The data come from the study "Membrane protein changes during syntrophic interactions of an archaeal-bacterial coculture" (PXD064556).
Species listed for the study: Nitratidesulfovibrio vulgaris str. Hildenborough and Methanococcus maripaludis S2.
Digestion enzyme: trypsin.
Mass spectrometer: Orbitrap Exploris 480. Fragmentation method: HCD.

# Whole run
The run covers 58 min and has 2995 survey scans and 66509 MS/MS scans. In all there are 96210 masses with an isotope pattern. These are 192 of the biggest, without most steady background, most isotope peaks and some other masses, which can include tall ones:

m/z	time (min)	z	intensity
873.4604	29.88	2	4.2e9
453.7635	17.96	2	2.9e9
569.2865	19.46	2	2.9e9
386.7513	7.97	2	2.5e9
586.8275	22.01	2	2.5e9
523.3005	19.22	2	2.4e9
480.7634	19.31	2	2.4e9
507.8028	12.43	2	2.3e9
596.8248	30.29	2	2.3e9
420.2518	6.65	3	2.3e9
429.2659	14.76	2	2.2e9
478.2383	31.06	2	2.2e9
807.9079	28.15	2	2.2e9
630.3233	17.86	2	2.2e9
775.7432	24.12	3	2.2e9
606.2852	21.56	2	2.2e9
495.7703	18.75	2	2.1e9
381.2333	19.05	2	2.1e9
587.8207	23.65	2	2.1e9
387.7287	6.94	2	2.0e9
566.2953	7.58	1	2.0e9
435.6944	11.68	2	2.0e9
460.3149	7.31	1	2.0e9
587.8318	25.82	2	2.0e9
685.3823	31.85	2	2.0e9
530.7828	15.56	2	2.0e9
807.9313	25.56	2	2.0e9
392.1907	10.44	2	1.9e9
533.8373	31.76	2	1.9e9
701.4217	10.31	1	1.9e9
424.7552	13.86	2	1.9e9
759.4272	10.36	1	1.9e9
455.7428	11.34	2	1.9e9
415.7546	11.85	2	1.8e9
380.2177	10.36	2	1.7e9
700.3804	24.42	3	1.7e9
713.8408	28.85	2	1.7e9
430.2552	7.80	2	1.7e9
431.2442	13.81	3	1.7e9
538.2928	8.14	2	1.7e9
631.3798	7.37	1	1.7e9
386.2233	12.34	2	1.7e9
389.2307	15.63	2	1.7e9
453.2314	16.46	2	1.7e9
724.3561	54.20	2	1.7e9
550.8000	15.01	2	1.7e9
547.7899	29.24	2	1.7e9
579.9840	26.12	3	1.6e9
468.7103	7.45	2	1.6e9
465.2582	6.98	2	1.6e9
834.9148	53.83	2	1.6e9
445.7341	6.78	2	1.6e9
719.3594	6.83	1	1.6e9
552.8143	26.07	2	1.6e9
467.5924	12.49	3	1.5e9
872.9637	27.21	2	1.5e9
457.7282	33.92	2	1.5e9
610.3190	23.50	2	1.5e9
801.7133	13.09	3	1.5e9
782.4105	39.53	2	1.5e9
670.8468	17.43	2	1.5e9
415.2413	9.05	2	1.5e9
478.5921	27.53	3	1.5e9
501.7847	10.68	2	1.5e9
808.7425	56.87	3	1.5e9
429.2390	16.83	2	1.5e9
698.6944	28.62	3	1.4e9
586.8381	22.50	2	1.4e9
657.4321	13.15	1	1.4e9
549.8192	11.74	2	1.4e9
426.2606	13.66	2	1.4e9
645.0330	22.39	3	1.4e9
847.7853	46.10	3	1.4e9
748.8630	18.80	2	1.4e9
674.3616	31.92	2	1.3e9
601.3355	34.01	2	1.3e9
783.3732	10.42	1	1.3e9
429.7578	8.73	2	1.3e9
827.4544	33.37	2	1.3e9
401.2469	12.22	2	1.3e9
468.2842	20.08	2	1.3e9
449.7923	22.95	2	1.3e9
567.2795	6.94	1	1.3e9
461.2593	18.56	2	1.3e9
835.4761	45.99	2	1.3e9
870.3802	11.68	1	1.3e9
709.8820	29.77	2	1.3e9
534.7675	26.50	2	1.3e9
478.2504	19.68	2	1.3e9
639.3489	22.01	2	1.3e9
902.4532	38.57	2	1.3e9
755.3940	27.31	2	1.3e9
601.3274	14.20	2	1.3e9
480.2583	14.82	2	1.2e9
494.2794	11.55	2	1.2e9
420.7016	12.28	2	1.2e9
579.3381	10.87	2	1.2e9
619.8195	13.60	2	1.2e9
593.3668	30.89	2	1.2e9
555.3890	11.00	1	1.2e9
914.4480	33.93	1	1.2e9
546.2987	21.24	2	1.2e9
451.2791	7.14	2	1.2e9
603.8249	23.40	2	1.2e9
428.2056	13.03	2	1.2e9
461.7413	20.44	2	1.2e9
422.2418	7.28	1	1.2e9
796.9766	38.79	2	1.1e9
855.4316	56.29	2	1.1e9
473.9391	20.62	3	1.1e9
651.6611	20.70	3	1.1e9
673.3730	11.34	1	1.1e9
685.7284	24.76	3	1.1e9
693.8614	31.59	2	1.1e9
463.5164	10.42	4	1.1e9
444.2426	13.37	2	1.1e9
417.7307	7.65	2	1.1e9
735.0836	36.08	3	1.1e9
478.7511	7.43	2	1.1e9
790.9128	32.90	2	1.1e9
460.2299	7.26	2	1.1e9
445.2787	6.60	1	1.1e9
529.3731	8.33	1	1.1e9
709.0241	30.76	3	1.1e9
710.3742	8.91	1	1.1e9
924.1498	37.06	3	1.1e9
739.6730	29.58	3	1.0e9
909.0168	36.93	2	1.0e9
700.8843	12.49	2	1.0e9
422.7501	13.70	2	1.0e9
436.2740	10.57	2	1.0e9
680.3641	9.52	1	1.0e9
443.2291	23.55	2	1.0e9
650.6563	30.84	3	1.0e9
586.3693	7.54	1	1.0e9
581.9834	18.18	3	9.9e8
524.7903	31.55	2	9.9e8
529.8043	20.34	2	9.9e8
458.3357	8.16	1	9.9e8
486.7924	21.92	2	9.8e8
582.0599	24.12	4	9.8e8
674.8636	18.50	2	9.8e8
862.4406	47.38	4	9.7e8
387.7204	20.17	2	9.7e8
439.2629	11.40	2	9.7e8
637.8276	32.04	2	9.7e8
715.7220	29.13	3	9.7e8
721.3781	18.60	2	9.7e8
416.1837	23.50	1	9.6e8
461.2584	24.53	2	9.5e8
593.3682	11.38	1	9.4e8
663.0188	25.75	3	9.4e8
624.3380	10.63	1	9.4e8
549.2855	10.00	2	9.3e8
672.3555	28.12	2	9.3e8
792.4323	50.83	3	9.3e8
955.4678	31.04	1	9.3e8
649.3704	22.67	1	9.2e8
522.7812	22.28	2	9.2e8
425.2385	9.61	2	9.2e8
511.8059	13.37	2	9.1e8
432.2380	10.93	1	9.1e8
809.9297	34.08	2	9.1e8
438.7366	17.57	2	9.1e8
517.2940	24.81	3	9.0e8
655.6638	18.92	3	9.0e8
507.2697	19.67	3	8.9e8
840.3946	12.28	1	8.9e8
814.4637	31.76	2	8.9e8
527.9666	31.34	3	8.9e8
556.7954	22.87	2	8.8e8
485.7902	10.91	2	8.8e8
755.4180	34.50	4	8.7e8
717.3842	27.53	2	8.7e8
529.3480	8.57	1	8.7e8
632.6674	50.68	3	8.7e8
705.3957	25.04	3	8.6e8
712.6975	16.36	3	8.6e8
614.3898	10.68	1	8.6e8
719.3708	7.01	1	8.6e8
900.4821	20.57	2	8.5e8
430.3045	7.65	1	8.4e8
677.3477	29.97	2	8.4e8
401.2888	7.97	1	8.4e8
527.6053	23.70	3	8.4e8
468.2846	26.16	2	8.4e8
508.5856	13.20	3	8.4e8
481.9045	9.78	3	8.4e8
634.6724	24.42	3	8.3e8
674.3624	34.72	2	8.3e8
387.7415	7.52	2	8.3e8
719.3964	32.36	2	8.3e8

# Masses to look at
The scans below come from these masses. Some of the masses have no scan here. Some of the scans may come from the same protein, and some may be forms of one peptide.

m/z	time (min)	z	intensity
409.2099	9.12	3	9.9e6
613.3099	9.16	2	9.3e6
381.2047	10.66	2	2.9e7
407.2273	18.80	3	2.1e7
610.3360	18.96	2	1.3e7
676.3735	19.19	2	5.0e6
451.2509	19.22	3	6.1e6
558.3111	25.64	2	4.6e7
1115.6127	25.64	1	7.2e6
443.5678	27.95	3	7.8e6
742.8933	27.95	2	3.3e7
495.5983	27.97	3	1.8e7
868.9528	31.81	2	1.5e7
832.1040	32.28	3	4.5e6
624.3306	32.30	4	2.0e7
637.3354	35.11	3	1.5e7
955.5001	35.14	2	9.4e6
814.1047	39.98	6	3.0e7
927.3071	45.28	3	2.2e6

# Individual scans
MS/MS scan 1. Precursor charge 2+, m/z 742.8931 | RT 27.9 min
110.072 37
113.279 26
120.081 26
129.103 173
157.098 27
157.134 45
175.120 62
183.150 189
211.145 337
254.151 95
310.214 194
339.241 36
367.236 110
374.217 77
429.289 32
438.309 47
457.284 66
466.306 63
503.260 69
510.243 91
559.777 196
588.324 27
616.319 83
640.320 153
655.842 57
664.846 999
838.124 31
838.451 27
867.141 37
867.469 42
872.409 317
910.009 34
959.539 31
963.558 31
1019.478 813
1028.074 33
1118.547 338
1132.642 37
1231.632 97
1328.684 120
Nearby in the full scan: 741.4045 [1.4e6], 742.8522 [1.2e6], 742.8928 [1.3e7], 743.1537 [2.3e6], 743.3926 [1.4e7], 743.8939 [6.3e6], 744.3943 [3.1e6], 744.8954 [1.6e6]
Fragment ions: 175.120 = y1+ +R, 374.217 = y4+ +AGA, 503.260 = y5+ +E, 640.320 = y6+ +H, 872.409 = y8+ +MT, 1019.478 = y9+ +F, 510.243 = y9++, 1118.547 = y10+ +V, 559.777 = y10++, 1231.632 = y11+ +L, 616.319 = y11++, 1328.684 = y12+ +P, 664.846 = y12++, 157.098 = b2+ +GV, 254.151 = b3+ +P, 367.236 = b4+ +L, 466.306 = b5+ +V, 129.103 = a2+, 339.241 = a4+, 438.309 = a5+, 183.150 = internal PL-CO, 211.145 = internal PL, 310.214 = internal VPL, 457.284 = internal PLVF, 588.324 = internal PLVFM, 110.072 = imm H, 120.081 = imm F
Call: GVPLVFMTHEAGAR
Chance of being right: 99%
From: Homoserine dehydrogenase (hom, Q72DN9, Nitratidesulfovibrio vulgaris)

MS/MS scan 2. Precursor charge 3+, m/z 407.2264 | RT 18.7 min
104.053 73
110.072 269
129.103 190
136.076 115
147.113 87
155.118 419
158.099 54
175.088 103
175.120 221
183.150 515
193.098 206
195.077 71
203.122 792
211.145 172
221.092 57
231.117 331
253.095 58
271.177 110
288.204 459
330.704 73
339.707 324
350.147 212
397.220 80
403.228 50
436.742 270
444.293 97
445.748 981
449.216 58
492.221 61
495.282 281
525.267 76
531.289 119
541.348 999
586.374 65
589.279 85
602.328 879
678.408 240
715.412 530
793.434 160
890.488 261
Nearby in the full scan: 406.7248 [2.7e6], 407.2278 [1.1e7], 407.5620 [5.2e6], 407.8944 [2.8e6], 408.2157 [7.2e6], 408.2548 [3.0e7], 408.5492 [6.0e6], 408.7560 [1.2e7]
Fragment ions: 175.120 = y1+ +R, 288.204 = y2+ +L, 444.293 = y4+ +GV, 541.348 = y5+ +P, 271.177 = y5++, 678.408 = y6+ +H, 339.707 = y6++, 793.434 = y7+ +D, 397.220 = y7++, 890.488 = y8+ +P, 445.748 = y8++, 495.282 = y9++ +V, 231.117 = b2+ +VM, 436.742 = y8-H2O++, 203.122 = a2+, 253.095 = internal DH, 350.147 = internal PDH, 449.216 = internal VPDH, 104.053 = imm M, 110.072 = imm H
Call: VMVPDHPGVLR
Chance of being right: 99%
From: Homoserine dehydrogenase (hom, Q72DN9, Nitratidesulfovibrio vulgaris)

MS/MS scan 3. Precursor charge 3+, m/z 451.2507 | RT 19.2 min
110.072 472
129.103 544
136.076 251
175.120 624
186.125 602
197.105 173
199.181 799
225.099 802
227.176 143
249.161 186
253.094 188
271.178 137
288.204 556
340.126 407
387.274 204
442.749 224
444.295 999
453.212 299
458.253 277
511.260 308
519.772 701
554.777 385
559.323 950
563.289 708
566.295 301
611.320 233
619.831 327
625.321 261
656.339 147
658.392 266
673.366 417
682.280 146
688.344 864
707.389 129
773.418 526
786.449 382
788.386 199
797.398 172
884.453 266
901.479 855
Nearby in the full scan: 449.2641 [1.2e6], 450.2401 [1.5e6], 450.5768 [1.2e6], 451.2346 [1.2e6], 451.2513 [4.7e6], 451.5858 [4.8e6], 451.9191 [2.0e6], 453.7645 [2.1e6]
Fragment ions: 175.120 = y1+ +R, 288.204 = y2+ +L, 387.274 = y3+ +V, 444.295 = y4+ +G, 559.323 = y5+ +D, 673.366 = y6+ +N, 786.449 = y7+ +L, 901.479 = y8+ +D, 519.772 = y9++ +H, 563.289 = y10++ +S, 619.831 = y11++ +I, 227.176 = b2+ +II, 566.295 = b5+ +SHD, 271.178 = y2-NH3+, 656.339 = y6-NH3+, 884.453 = y8-NH3+, 511.260 = y9-NH3++, 554.777 = y10-NH3++, 611.320 = y11-NH3++, 199.181 = a2+, 197.105 = internal SH-CO, 225.099 = internal SH, 253.094 = internal HD, 340.126 = internal SHD, 453.212 = internal ISHD, 110.072 = imm H
Call: IISHDLNDGVLR
Chance of being right: 99%
From: Alanyl-tRNA synthetase family protein, putative (DVU_2642, Q728G1, Nitratidesulfovibrio vulgaris)

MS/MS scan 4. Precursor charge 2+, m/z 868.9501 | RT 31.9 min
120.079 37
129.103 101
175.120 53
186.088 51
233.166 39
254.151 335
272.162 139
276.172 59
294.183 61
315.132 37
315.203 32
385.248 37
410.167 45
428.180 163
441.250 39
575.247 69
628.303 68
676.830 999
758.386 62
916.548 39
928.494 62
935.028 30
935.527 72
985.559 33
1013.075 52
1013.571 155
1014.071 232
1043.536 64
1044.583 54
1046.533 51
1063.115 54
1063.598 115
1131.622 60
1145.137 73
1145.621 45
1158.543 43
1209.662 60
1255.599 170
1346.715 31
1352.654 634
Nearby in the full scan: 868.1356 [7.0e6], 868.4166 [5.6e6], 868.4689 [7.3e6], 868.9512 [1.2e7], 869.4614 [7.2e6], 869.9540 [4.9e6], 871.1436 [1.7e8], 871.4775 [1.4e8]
Fragment ions: 175.120 = y1+ +R, 758.386 = y6+, 928.494 = y8+ +AV, 1158.543 = y10+ +DD, 1255.599 = y11+ +P, 628.303 = y11++, 1352.654 = y12+ +P, 676.830 = y12++, 272.162 = b3+ +ASI, 385.248 = b4+ +L, 254.151 = b3-H2O+
Call: ASILPPDDAVSAYYVR
Chance of being right: 99%
From: Homoserine dehydrogenase (hom, Q72DN9, Nitratidesulfovibrio vulgaris)

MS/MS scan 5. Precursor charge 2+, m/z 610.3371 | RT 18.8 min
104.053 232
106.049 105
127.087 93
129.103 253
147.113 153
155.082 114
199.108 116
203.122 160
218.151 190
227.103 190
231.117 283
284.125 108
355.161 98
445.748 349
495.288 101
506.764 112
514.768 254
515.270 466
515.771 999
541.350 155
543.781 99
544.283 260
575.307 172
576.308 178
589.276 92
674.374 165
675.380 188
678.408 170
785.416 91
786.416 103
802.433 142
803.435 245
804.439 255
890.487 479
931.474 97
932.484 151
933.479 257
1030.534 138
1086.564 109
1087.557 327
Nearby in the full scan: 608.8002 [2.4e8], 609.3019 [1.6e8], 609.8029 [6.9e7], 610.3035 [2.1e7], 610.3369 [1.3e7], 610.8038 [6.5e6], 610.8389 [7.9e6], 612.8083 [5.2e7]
Same neutral mass as scan 2, at another charge and at about the same time. The peaks in common include scan 2's b2+, y5+, y6+, y8+, y8++ and y9++.
Fragment ions: 541.350 = y5+, 678.408 = y6+ +H, 890.487 = y8+ +PD, 445.748 = y8++, 495.288 = y9++ +V, 231.117 = b2+ +VM, 203.122 = a2+, 104.053 = imm M
Call: VMVPDHPGVLR
Chance of being right: 99%
From: Homoserine dehydrogenase (hom, Q72DN9, Nitratidesulfovibrio vulgaris)
Probable second peptide in the scan: MGPEQVEEVAK/2 at m/z 608.80, with 147.113 = y1+, 218.151 = y2+, 575.307 = y5+, 674.374 = y6+, 802.433 = y7+, 931.474 = y8+

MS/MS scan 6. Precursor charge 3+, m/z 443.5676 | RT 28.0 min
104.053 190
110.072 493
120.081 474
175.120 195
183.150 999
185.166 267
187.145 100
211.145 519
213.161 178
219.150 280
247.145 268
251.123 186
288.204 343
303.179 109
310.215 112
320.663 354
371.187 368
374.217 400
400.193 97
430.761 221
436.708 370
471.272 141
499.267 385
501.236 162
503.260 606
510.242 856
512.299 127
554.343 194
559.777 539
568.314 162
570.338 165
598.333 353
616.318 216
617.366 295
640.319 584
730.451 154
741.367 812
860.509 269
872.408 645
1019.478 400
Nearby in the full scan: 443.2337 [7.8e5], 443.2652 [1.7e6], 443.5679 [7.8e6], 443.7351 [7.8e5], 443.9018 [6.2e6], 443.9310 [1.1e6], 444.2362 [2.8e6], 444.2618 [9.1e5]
Compared with scan 1, this peptide measures about 156.09 Da lighter. The two peak together, so the shorter may have broken off the longer in the ion source. Recurring here: that scan's y4+, y5+, y6+, y8+, y9+, y9++, y10++ and y11++. Moved by the same mass: scan 1's b4+ to 211.145 (b2+ here), b5+ to 310.215 (b3+ here).
Fragment ions: 175.120 = y1+ +R, 303.179 = y3+ +GA, 374.217 = y4+ +A, 503.260 = y5+ +E, 640.319 = y6+ +H, 320.663 = y6++, 741.367 = y7+ +T, 371.187 = y7++, 872.408 = y8+ +M, 436.708 = y8++, 1019.478 = y9+ +F, 510.242 = y9++, 559.777 = y10++ +V, 616.318 = y11++ +L, 211.145 = b2+ +PL, 310.215 = b3+ +V, 501.236 = y9-H2O++, 183.150 = a2+, 185.166 = internal LV-CO, 213.161 = internal LV, 219.150 = internal VF-CO, 247.145 = internal VF, 104.053 = imm M, 110.072 = imm H, 120.081 = imm F
Call: PLVFMTHEAGAR
Chance of being right: 99%
From: Homoserine dehydrogenase (hom, Q72DN9, Nitratidesulfovibrio vulgaris)

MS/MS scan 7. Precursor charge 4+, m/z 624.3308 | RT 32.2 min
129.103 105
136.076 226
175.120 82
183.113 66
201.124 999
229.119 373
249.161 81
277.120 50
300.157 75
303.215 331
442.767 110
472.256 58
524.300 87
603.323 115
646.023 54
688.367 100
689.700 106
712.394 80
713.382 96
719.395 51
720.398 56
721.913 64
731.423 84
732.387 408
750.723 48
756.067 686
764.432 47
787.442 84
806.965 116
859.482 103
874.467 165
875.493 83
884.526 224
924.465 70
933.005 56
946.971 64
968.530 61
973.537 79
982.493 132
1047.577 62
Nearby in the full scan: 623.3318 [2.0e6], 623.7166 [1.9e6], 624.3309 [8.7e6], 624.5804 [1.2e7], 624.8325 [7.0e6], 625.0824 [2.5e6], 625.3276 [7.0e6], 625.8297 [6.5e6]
Fragment ions: 175.120 = y1+ +R, 303.215 = y2+ +K, 603.323 = y5+ +GQD, 731.423 = y6+ +K, 859.482 = y7+ +Q, 721.913 = y13++, 806.965 = y15++ +GI, 875.493 = y16++ +H, 933.005 = y17++ +D, 968.530 = y18++ +A, 646.023 = y18+++, 689.700 = y19+++ +M, 713.382 = y20+++ +A, 732.387 = y21+++ +G, 756.067 = y22+++ +A, 229.119 = b2+ +DL, 300.157 = b3+ +A, 201.124 = a2+
Call: DLAGAMADHGISIAQAIQKGQDKR
Chance of being right: 99%
From: Homoserine dehydrogenase (hom, Q72DN9, Nitratidesulfovibrio vulgaris)

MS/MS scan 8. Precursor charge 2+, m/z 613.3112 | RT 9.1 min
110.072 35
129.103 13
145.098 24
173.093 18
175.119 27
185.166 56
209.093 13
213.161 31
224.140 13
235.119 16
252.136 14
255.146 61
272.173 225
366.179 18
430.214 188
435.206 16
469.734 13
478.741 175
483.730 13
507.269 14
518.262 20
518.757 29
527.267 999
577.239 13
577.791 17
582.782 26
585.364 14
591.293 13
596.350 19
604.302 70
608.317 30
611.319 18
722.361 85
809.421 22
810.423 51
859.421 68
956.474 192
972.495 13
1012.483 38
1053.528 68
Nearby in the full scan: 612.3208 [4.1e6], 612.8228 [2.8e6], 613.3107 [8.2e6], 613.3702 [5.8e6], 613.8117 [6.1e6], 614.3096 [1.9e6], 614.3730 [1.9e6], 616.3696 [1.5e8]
Fragment ions: 175.119 = y1+ +R, 507.269 = y4+ +GFQ, 608.317 = y5+ +T, 722.361 = y6+ +N, 859.421 = y7+ +H, 430.214 = y7++, 956.474 = y8+ +P, 478.741 = y8++, 1053.528 = y9+ +P, 527.267 = y9++, 577.791 = y10++ +T, 173.093 = b2+ +AT, 591.293 = y5-NH3+, 469.734 = y8-H2O++, 518.262 = y9-H2O++, 518.757 = y9-NH3++, 252.136 = b3-H2O+, 145.098 = a2+, 604.302 = parent-H2O++, 235.119 = internal PH, 110.072 = imm H
Call: ATPPHNTGFQR
Chance of being right: 99%
From: Homoserine dehydrogenase (hom, Q72DN9, Nitratidesulfovibrio vulgaris)

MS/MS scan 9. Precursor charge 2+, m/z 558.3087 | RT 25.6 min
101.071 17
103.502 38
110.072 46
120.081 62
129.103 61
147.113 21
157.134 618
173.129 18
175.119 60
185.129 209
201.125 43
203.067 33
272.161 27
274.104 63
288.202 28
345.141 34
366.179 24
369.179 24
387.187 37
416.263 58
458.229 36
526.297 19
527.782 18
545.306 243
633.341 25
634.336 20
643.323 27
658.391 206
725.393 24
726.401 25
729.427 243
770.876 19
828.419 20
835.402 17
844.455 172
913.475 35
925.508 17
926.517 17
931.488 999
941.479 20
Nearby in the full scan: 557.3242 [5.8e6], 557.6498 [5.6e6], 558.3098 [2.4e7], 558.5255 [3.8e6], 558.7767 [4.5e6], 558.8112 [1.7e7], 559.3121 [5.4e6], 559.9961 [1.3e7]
Fragment ions: 175.119 = y1+ +R, 288.202 = y2+ +I, 416.263 = y3+ +Q, 545.306 = y4+ +E, 658.391 = y5+ +I, 729.427 = y6+ +A, 844.455 = y7+ +D, 931.488 = y8+ +S, 185.129 = b2+ +AI, 272.161 = b3+ +S, 387.187 = b4+ +D, 458.229 = b5+ +A, 828.419 = b8+ +IEQ, 913.475 = y8-H2O+, 369.179 = b4-H2O+, 157.134 = a2+, 173.129 = internal IS-CO, 201.125 = internal IS, 203.067 = internal SD, 274.104 = internal SDA, 101.071 = imm Q
Call: AISDAIEQIR
Chance of being right: 99%
From: Homoserine dehydrogenase (hom, Q72DN9, Nitratidesulfovibrio vulgaris)
Probable second peptide in the scan: VEHPAVLSLAQHLEK/3 at m/z 557.65, with 147.113 = y1+, 366.179 = b3+, 526.297 = y4+, 633.341 = b6+, 725.393 = y6+, 925.508 = y8+

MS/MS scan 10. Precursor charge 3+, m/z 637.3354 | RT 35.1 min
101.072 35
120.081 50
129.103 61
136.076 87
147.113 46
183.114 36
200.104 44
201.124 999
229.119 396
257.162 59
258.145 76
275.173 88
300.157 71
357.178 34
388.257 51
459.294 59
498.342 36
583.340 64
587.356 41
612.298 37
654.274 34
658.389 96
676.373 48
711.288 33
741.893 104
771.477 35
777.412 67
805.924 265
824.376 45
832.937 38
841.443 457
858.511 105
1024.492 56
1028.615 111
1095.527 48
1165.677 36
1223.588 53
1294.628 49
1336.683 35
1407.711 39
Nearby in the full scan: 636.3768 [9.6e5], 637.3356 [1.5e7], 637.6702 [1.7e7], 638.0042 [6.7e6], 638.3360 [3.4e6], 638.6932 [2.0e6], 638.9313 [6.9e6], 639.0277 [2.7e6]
Against scan 7, the neutral mass is about 584.31 Da lighter. Shared peaks include that scan's b2+ and b3+. Moved by the same mass, divided by the ion's charge: that scan's y6+ to 147.113 (y1+ here), y7+ to 275.173 (y2+ here), y16++ to 583.340 (y11++ here), y18++ to 676.373 (y13++ here).
Fragment ions: 147.113 = y1+ +K, 275.173 = y2+ +Q, 388.257 = y3+ +I, 459.294 = y4+ +A, 587.356 = y5+ +Q, 658.389 = y6+ +A, 771.477 = y7+ +I, 858.511 = y8+ +S, 1028.615 = y10+ +GI, 1165.677 = y11+ +H, 583.340 = y11++, 676.373 = y13++ +AD, 741.893 = y14++ +M, 777.412 = y15++ +A, 805.924 = y16++ +G, 841.443 = y17++ +A, 229.119 = b2+ +DL, 300.157 = b3+ +A, 357.178 = b4+ +G, 129.103 = y1-H2O+, 257.162 = y2-H2O+, 258.145 = y2-NH3+, 832.937 = y17-NH3++, 201.124 = a2+, 200.104 = internal AQ, 101.072 = imm Q
Call: DLAGAMADHGISIAQAIQK
Chance of being right: 99%
From: Homoserine dehydrogenase (hom, Q72DN9, Nitratidesulfovibrio vulgaris)

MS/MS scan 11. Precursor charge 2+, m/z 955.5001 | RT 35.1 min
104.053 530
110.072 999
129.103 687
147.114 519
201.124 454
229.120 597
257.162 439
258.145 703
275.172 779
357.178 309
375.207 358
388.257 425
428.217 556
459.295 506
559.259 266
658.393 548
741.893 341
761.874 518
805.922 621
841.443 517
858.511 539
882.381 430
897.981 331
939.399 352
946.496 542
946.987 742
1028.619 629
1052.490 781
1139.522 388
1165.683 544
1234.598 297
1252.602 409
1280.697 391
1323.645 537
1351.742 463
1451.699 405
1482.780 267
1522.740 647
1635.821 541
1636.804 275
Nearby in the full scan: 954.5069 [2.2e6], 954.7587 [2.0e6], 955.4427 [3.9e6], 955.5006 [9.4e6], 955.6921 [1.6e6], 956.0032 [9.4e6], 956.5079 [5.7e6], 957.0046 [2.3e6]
The same neutral mass as scan 10, at another charge and at about the same time. Shared peaks include scan 10's y4+, y6+, y8+, y10+, y11+, y14++, y16++ and y17++.
Fragment ions: 147.114 = y1+ +K, 275.172 = y2+ +Q, 388.257 = y3+ +I, 459.295 = y4+ +A, 658.393 = y6+ +AQ, 858.511 = y8+ +SI, 1028.619 = y10+ +GI, 1165.683 = y11+ +H, 1280.697 = y12+ +D, 1351.742 = y13+ +A, 1482.780 = y14+ +M, 741.893 = y14++, 805.922 = y16++ +GA, 841.443 = y17++ +A, 897.981 = y18++ +L, 229.120 = b2+ +DL, 357.178 = b4+ +AG, 428.217 = b5+ +A, 559.259 = b6+ +M, 882.381 = b9+ +ADH, 939.399 = b10+ +G, 1052.490 = b11+ +I, 1139.522 = b12+ +S, 1252.602 = b13+ +I, 1323.645 = b14+ +A, 1451.699 = b15+ +Q, 1522.740 = b16+ +A, 761.874 = b16++, 1635.821 = b17+ +I, 129.103 = y1-H2O+, 257.162 = y2-H2O+, 258.145 = y2-NH3+, 1234.598 = b13-H2O+, 201.124 = a2+, 946.496 = parent-H2O++, 946.987 = parent-NH3++, 104.053 = imm M, 110.072 = imm H
Call: DLAGAMADHGISIAQAIQK
Chance of being right: 99%
From: Homoserine dehydrogenase (hom, Q72DN9, Nitratidesulfovibrio vulgaris)

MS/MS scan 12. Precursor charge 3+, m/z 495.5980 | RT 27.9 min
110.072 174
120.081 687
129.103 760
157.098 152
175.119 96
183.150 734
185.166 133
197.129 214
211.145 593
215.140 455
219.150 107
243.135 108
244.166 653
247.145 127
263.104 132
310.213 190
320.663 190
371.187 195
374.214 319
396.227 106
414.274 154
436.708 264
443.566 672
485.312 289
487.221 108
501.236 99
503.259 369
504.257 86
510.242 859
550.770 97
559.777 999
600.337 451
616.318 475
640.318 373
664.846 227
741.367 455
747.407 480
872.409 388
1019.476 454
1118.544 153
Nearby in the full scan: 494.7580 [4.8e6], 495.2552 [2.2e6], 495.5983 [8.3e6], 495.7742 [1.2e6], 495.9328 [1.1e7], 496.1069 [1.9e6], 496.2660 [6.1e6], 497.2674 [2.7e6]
The same neutral mass as scan 1, in a different charge state and at about the same time. Recurring here: scan 1's y6+, y8+, y9+, y9++, y10+, y10++, y11++ and y12++.
Fragment ions: 175.119 = y1+ +R, 374.214 = y4+ +AGA, 503.259 = y5+ +E, 640.318 = y6+ +H, 320.663 = y6++, 741.367 = y7+ +T, 371.187 = y7++, 872.409 = y8+ +M, 436.708 = y8++, 1019.476 = y9+ +F, 510.242 = y9++, 1118.544 = y10+ +V, 559.777 = y10++, 616.318 = y11++ +L, 664.846 = y12++ +P, 443.566 = y12+++, 157.098 = b2+ +GV, 501.236 = y9-H2O++, 550.770 = y10-H2O++, 129.103 = a2+, 183.150 = internal PL-CO, 197.129 = internal VP, 211.145 = internal PL, 219.150 = internal VF-CO, 247.145 = internal VF, 310.213 = internal VPL, 110.072 = imm H, 120.081 = imm F
Call: GVPLVFMTHEAGAR
Chance of being right: 99%
From: Homoserine dehydrogenase (hom, Q72DN9, Nitratidesulfovibrio vulgaris)
Probable second peptide in the scan: ELFDAGLPK/2 at m/z 495.27, with 243.135 = b2+, 244.166 = y2+, 414.274 = y4+, 485.312 = y5+, 600.337 = y6+, 747.407 = y7+

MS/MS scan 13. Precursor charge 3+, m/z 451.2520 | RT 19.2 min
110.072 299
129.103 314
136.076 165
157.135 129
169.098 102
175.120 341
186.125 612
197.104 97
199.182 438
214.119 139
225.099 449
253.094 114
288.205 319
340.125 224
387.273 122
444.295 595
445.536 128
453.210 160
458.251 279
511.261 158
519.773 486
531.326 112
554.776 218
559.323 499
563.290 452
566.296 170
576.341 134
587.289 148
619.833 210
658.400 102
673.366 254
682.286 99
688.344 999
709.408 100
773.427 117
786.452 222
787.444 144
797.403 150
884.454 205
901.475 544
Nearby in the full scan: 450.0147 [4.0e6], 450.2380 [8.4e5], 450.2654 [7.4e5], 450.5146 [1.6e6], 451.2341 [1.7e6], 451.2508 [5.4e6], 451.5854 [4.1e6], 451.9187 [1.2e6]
Same precursor as scan 3 and at about the same time. The peaks in common include that scan's y4+, y5+, y6+, y7+, y8+, y9++, y10++ and y11++.
Fragment ions: 175.120 = y1+ +R, 288.205 = y2+ +L, 387.273 = y3+ +V, 444.295 = y4+ +G, 559.323 = y5+ +D, 673.366 = y6+ +N, 786.452 = y7+ +L, 901.475 = y8+ +D, 519.773 = y9++ +H, 563.290 = y10++ +S, 619.833 = y11++ +I, 566.296 = b5+, 884.454 = y8-NH3+, 511.261 = y9-NH3++, 554.776 = y10-NH3++, 199.182 = a2+, 197.104 = internal SH-CO, 225.099 = internal SH, 253.094 = internal HD, 340.125 = internal SHD, 453.210 = internal ISHD, 110.072 = imm H
Call: IISHDLNDGVLR
Chance of being right: 99%
From: Alanyl-tRNA synthetase family protein, putative (DVU_2642, Q728G1, Nitratidesulfovibrio vulgaris)

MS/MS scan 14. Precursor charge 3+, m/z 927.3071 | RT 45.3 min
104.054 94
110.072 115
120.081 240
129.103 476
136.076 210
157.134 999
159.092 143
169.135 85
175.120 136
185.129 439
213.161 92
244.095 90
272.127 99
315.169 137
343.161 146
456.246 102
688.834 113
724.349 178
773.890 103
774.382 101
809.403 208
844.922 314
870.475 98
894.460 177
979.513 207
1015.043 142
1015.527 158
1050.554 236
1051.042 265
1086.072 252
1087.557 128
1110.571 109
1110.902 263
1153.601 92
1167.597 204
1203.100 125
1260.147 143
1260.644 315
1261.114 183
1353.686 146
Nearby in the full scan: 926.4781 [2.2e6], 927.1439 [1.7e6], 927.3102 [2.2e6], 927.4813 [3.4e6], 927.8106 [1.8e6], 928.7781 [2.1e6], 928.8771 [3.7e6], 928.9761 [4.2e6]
Fragment ions: none
Call: no reliable match

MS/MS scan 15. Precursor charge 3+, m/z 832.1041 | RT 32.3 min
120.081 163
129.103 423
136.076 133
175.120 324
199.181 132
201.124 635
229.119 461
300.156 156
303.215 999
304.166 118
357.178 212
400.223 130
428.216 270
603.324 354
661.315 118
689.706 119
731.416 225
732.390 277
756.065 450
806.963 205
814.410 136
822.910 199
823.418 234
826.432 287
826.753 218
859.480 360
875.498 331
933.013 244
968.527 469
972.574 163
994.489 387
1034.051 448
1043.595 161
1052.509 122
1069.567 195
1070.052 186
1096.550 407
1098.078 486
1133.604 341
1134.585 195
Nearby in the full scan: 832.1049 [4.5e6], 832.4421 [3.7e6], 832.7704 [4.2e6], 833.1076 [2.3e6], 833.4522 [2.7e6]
Same neutral mass as scan 7, in a different charge state and at about the same time. Recurring here: that scan's y6+, y7+, y15++, y16++, y17++, y18++, y21+++ and y22+++.
Fragment ions: 175.120 = y1+ +R, 303.215 = y2+ +K, 603.324 = y5+ +GQD, 731.416 = y6+ +K, 859.480 = y7+ +Q, 972.574 = y8+ +I, 1043.595 = y9+ +A, 806.963 = y15++, 875.498 = y16++ +H, 933.013 = y17++ +D, 968.527 = y18++ +A, 1034.051 = y19++ +M, 1069.567 = y20++ +A, 1098.078 = y21++ +G, 732.390 = y21+++, 1133.604 = y22++ +A, 756.065 = y22+++, 229.119 = b2+ +DL, 300.156 = b3+ +A, 357.178 = b4+ +G, 428.216 = b5+ +A, 1096.550 = b22++, 201.124 = a2+, 400.223 = a5+, 826.432 = parent-NH3+++
Call: DLAGAMADHGISIAQAIQKGQDKR
Chance of being right: 99%
From: Homoserine dehydrogenase (hom, Q72DN9, Nitratidesulfovibrio vulgaris)

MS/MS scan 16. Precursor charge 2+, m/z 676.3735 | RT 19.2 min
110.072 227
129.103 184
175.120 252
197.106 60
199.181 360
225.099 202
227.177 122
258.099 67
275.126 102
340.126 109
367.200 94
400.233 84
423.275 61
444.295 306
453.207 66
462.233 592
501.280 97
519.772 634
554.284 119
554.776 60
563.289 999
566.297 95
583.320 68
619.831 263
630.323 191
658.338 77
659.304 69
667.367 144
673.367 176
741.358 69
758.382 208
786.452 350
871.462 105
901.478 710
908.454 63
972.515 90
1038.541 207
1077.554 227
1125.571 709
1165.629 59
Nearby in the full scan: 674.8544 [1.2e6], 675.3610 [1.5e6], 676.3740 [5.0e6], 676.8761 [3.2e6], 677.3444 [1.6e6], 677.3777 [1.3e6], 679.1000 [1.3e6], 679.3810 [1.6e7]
Same neutral mass as scan 13, in a different charge state and at about the same time. Recurring here: that scan's y1+, y4+, y6+, y7+, y8+, y9++, y10++ and y11++.
Fragment ions: 175.120 = y1+ +R, 444.295 = y4+ +GVL, 673.367 = y6+ +ND, 786.452 = y7+ +L, 901.478 = y8+ +D, 1038.541 = y9+ +H, 519.772 = y9++, 1125.571 = y10+ +S, 563.289 = y10++, 619.831 = y11++ +I, 227.177 = b2+ +II, 566.297 = b5+ +SHD, 908.454 = b8+ +LND, 554.284 = y10-H2O++, 554.776 = y10-NH3++, 199.181 = a2+, 667.367 = parent-H2O++, 197.106 = internal SH-CO, 225.099 = internal SH, 340.126 = internal SHD, 110.072 = imm H
Call: IISHDLNDGVLR
Chance of being right: 99%
From: Alanyl-tRNA synthetase family protein, putative (DVU_2642, Q728G1, Nitratidesulfovibrio vulgaris)

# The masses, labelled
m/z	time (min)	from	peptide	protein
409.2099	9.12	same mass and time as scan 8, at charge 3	ATPPHNTGFQR	hom
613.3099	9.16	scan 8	ATPPHNTGFQR	hom
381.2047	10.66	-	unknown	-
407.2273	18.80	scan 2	VMVPDHPGVLR	hom
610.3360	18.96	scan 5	VMVPDHPGVLR	hom
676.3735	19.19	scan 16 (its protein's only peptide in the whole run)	IISHDLNDGVLR	Alanyl-tRNA synthetase family protein, putative (Q728G1) (rests on one peptide)
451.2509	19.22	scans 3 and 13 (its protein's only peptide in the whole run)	IISHDLNDGVLR	Alanyl-tRNA synthetase family protein, putative (Q728G1) (rests on one peptide)
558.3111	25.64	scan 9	AISDAIEQIR	hom
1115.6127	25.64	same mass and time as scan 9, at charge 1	AISDAIEQIR	hom
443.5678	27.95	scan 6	PLVFMTHEAGAR	hom
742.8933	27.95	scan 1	GVPLVFMTHEAGAR	hom
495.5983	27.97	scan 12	GVPLVFMTHEAGAR	hom
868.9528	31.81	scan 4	ASILPPDDAVSAYYVR	hom
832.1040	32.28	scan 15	DLAGAMADHGISIAQAIQKGQDKR	hom
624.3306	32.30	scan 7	DLAGAMADHGISIAQAIQKGQDKR	hom
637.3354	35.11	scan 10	DLAGAMADHGISIAQAIQK	hom
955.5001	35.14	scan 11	DLAGAMADHGISIAQAIQK	hom
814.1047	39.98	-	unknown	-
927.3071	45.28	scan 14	unknown	-

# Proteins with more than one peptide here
- Scans 1, 2, 4, 5, 6, 7, 8, 9, 10, 11, 12 and 15: 8 peptides of Homoserine dehydrogenase (hom, Q72DN9, Nitratidesulfovibrio vulgaris). These scans cover residues 319-329 and 335-409 of its 424 residues.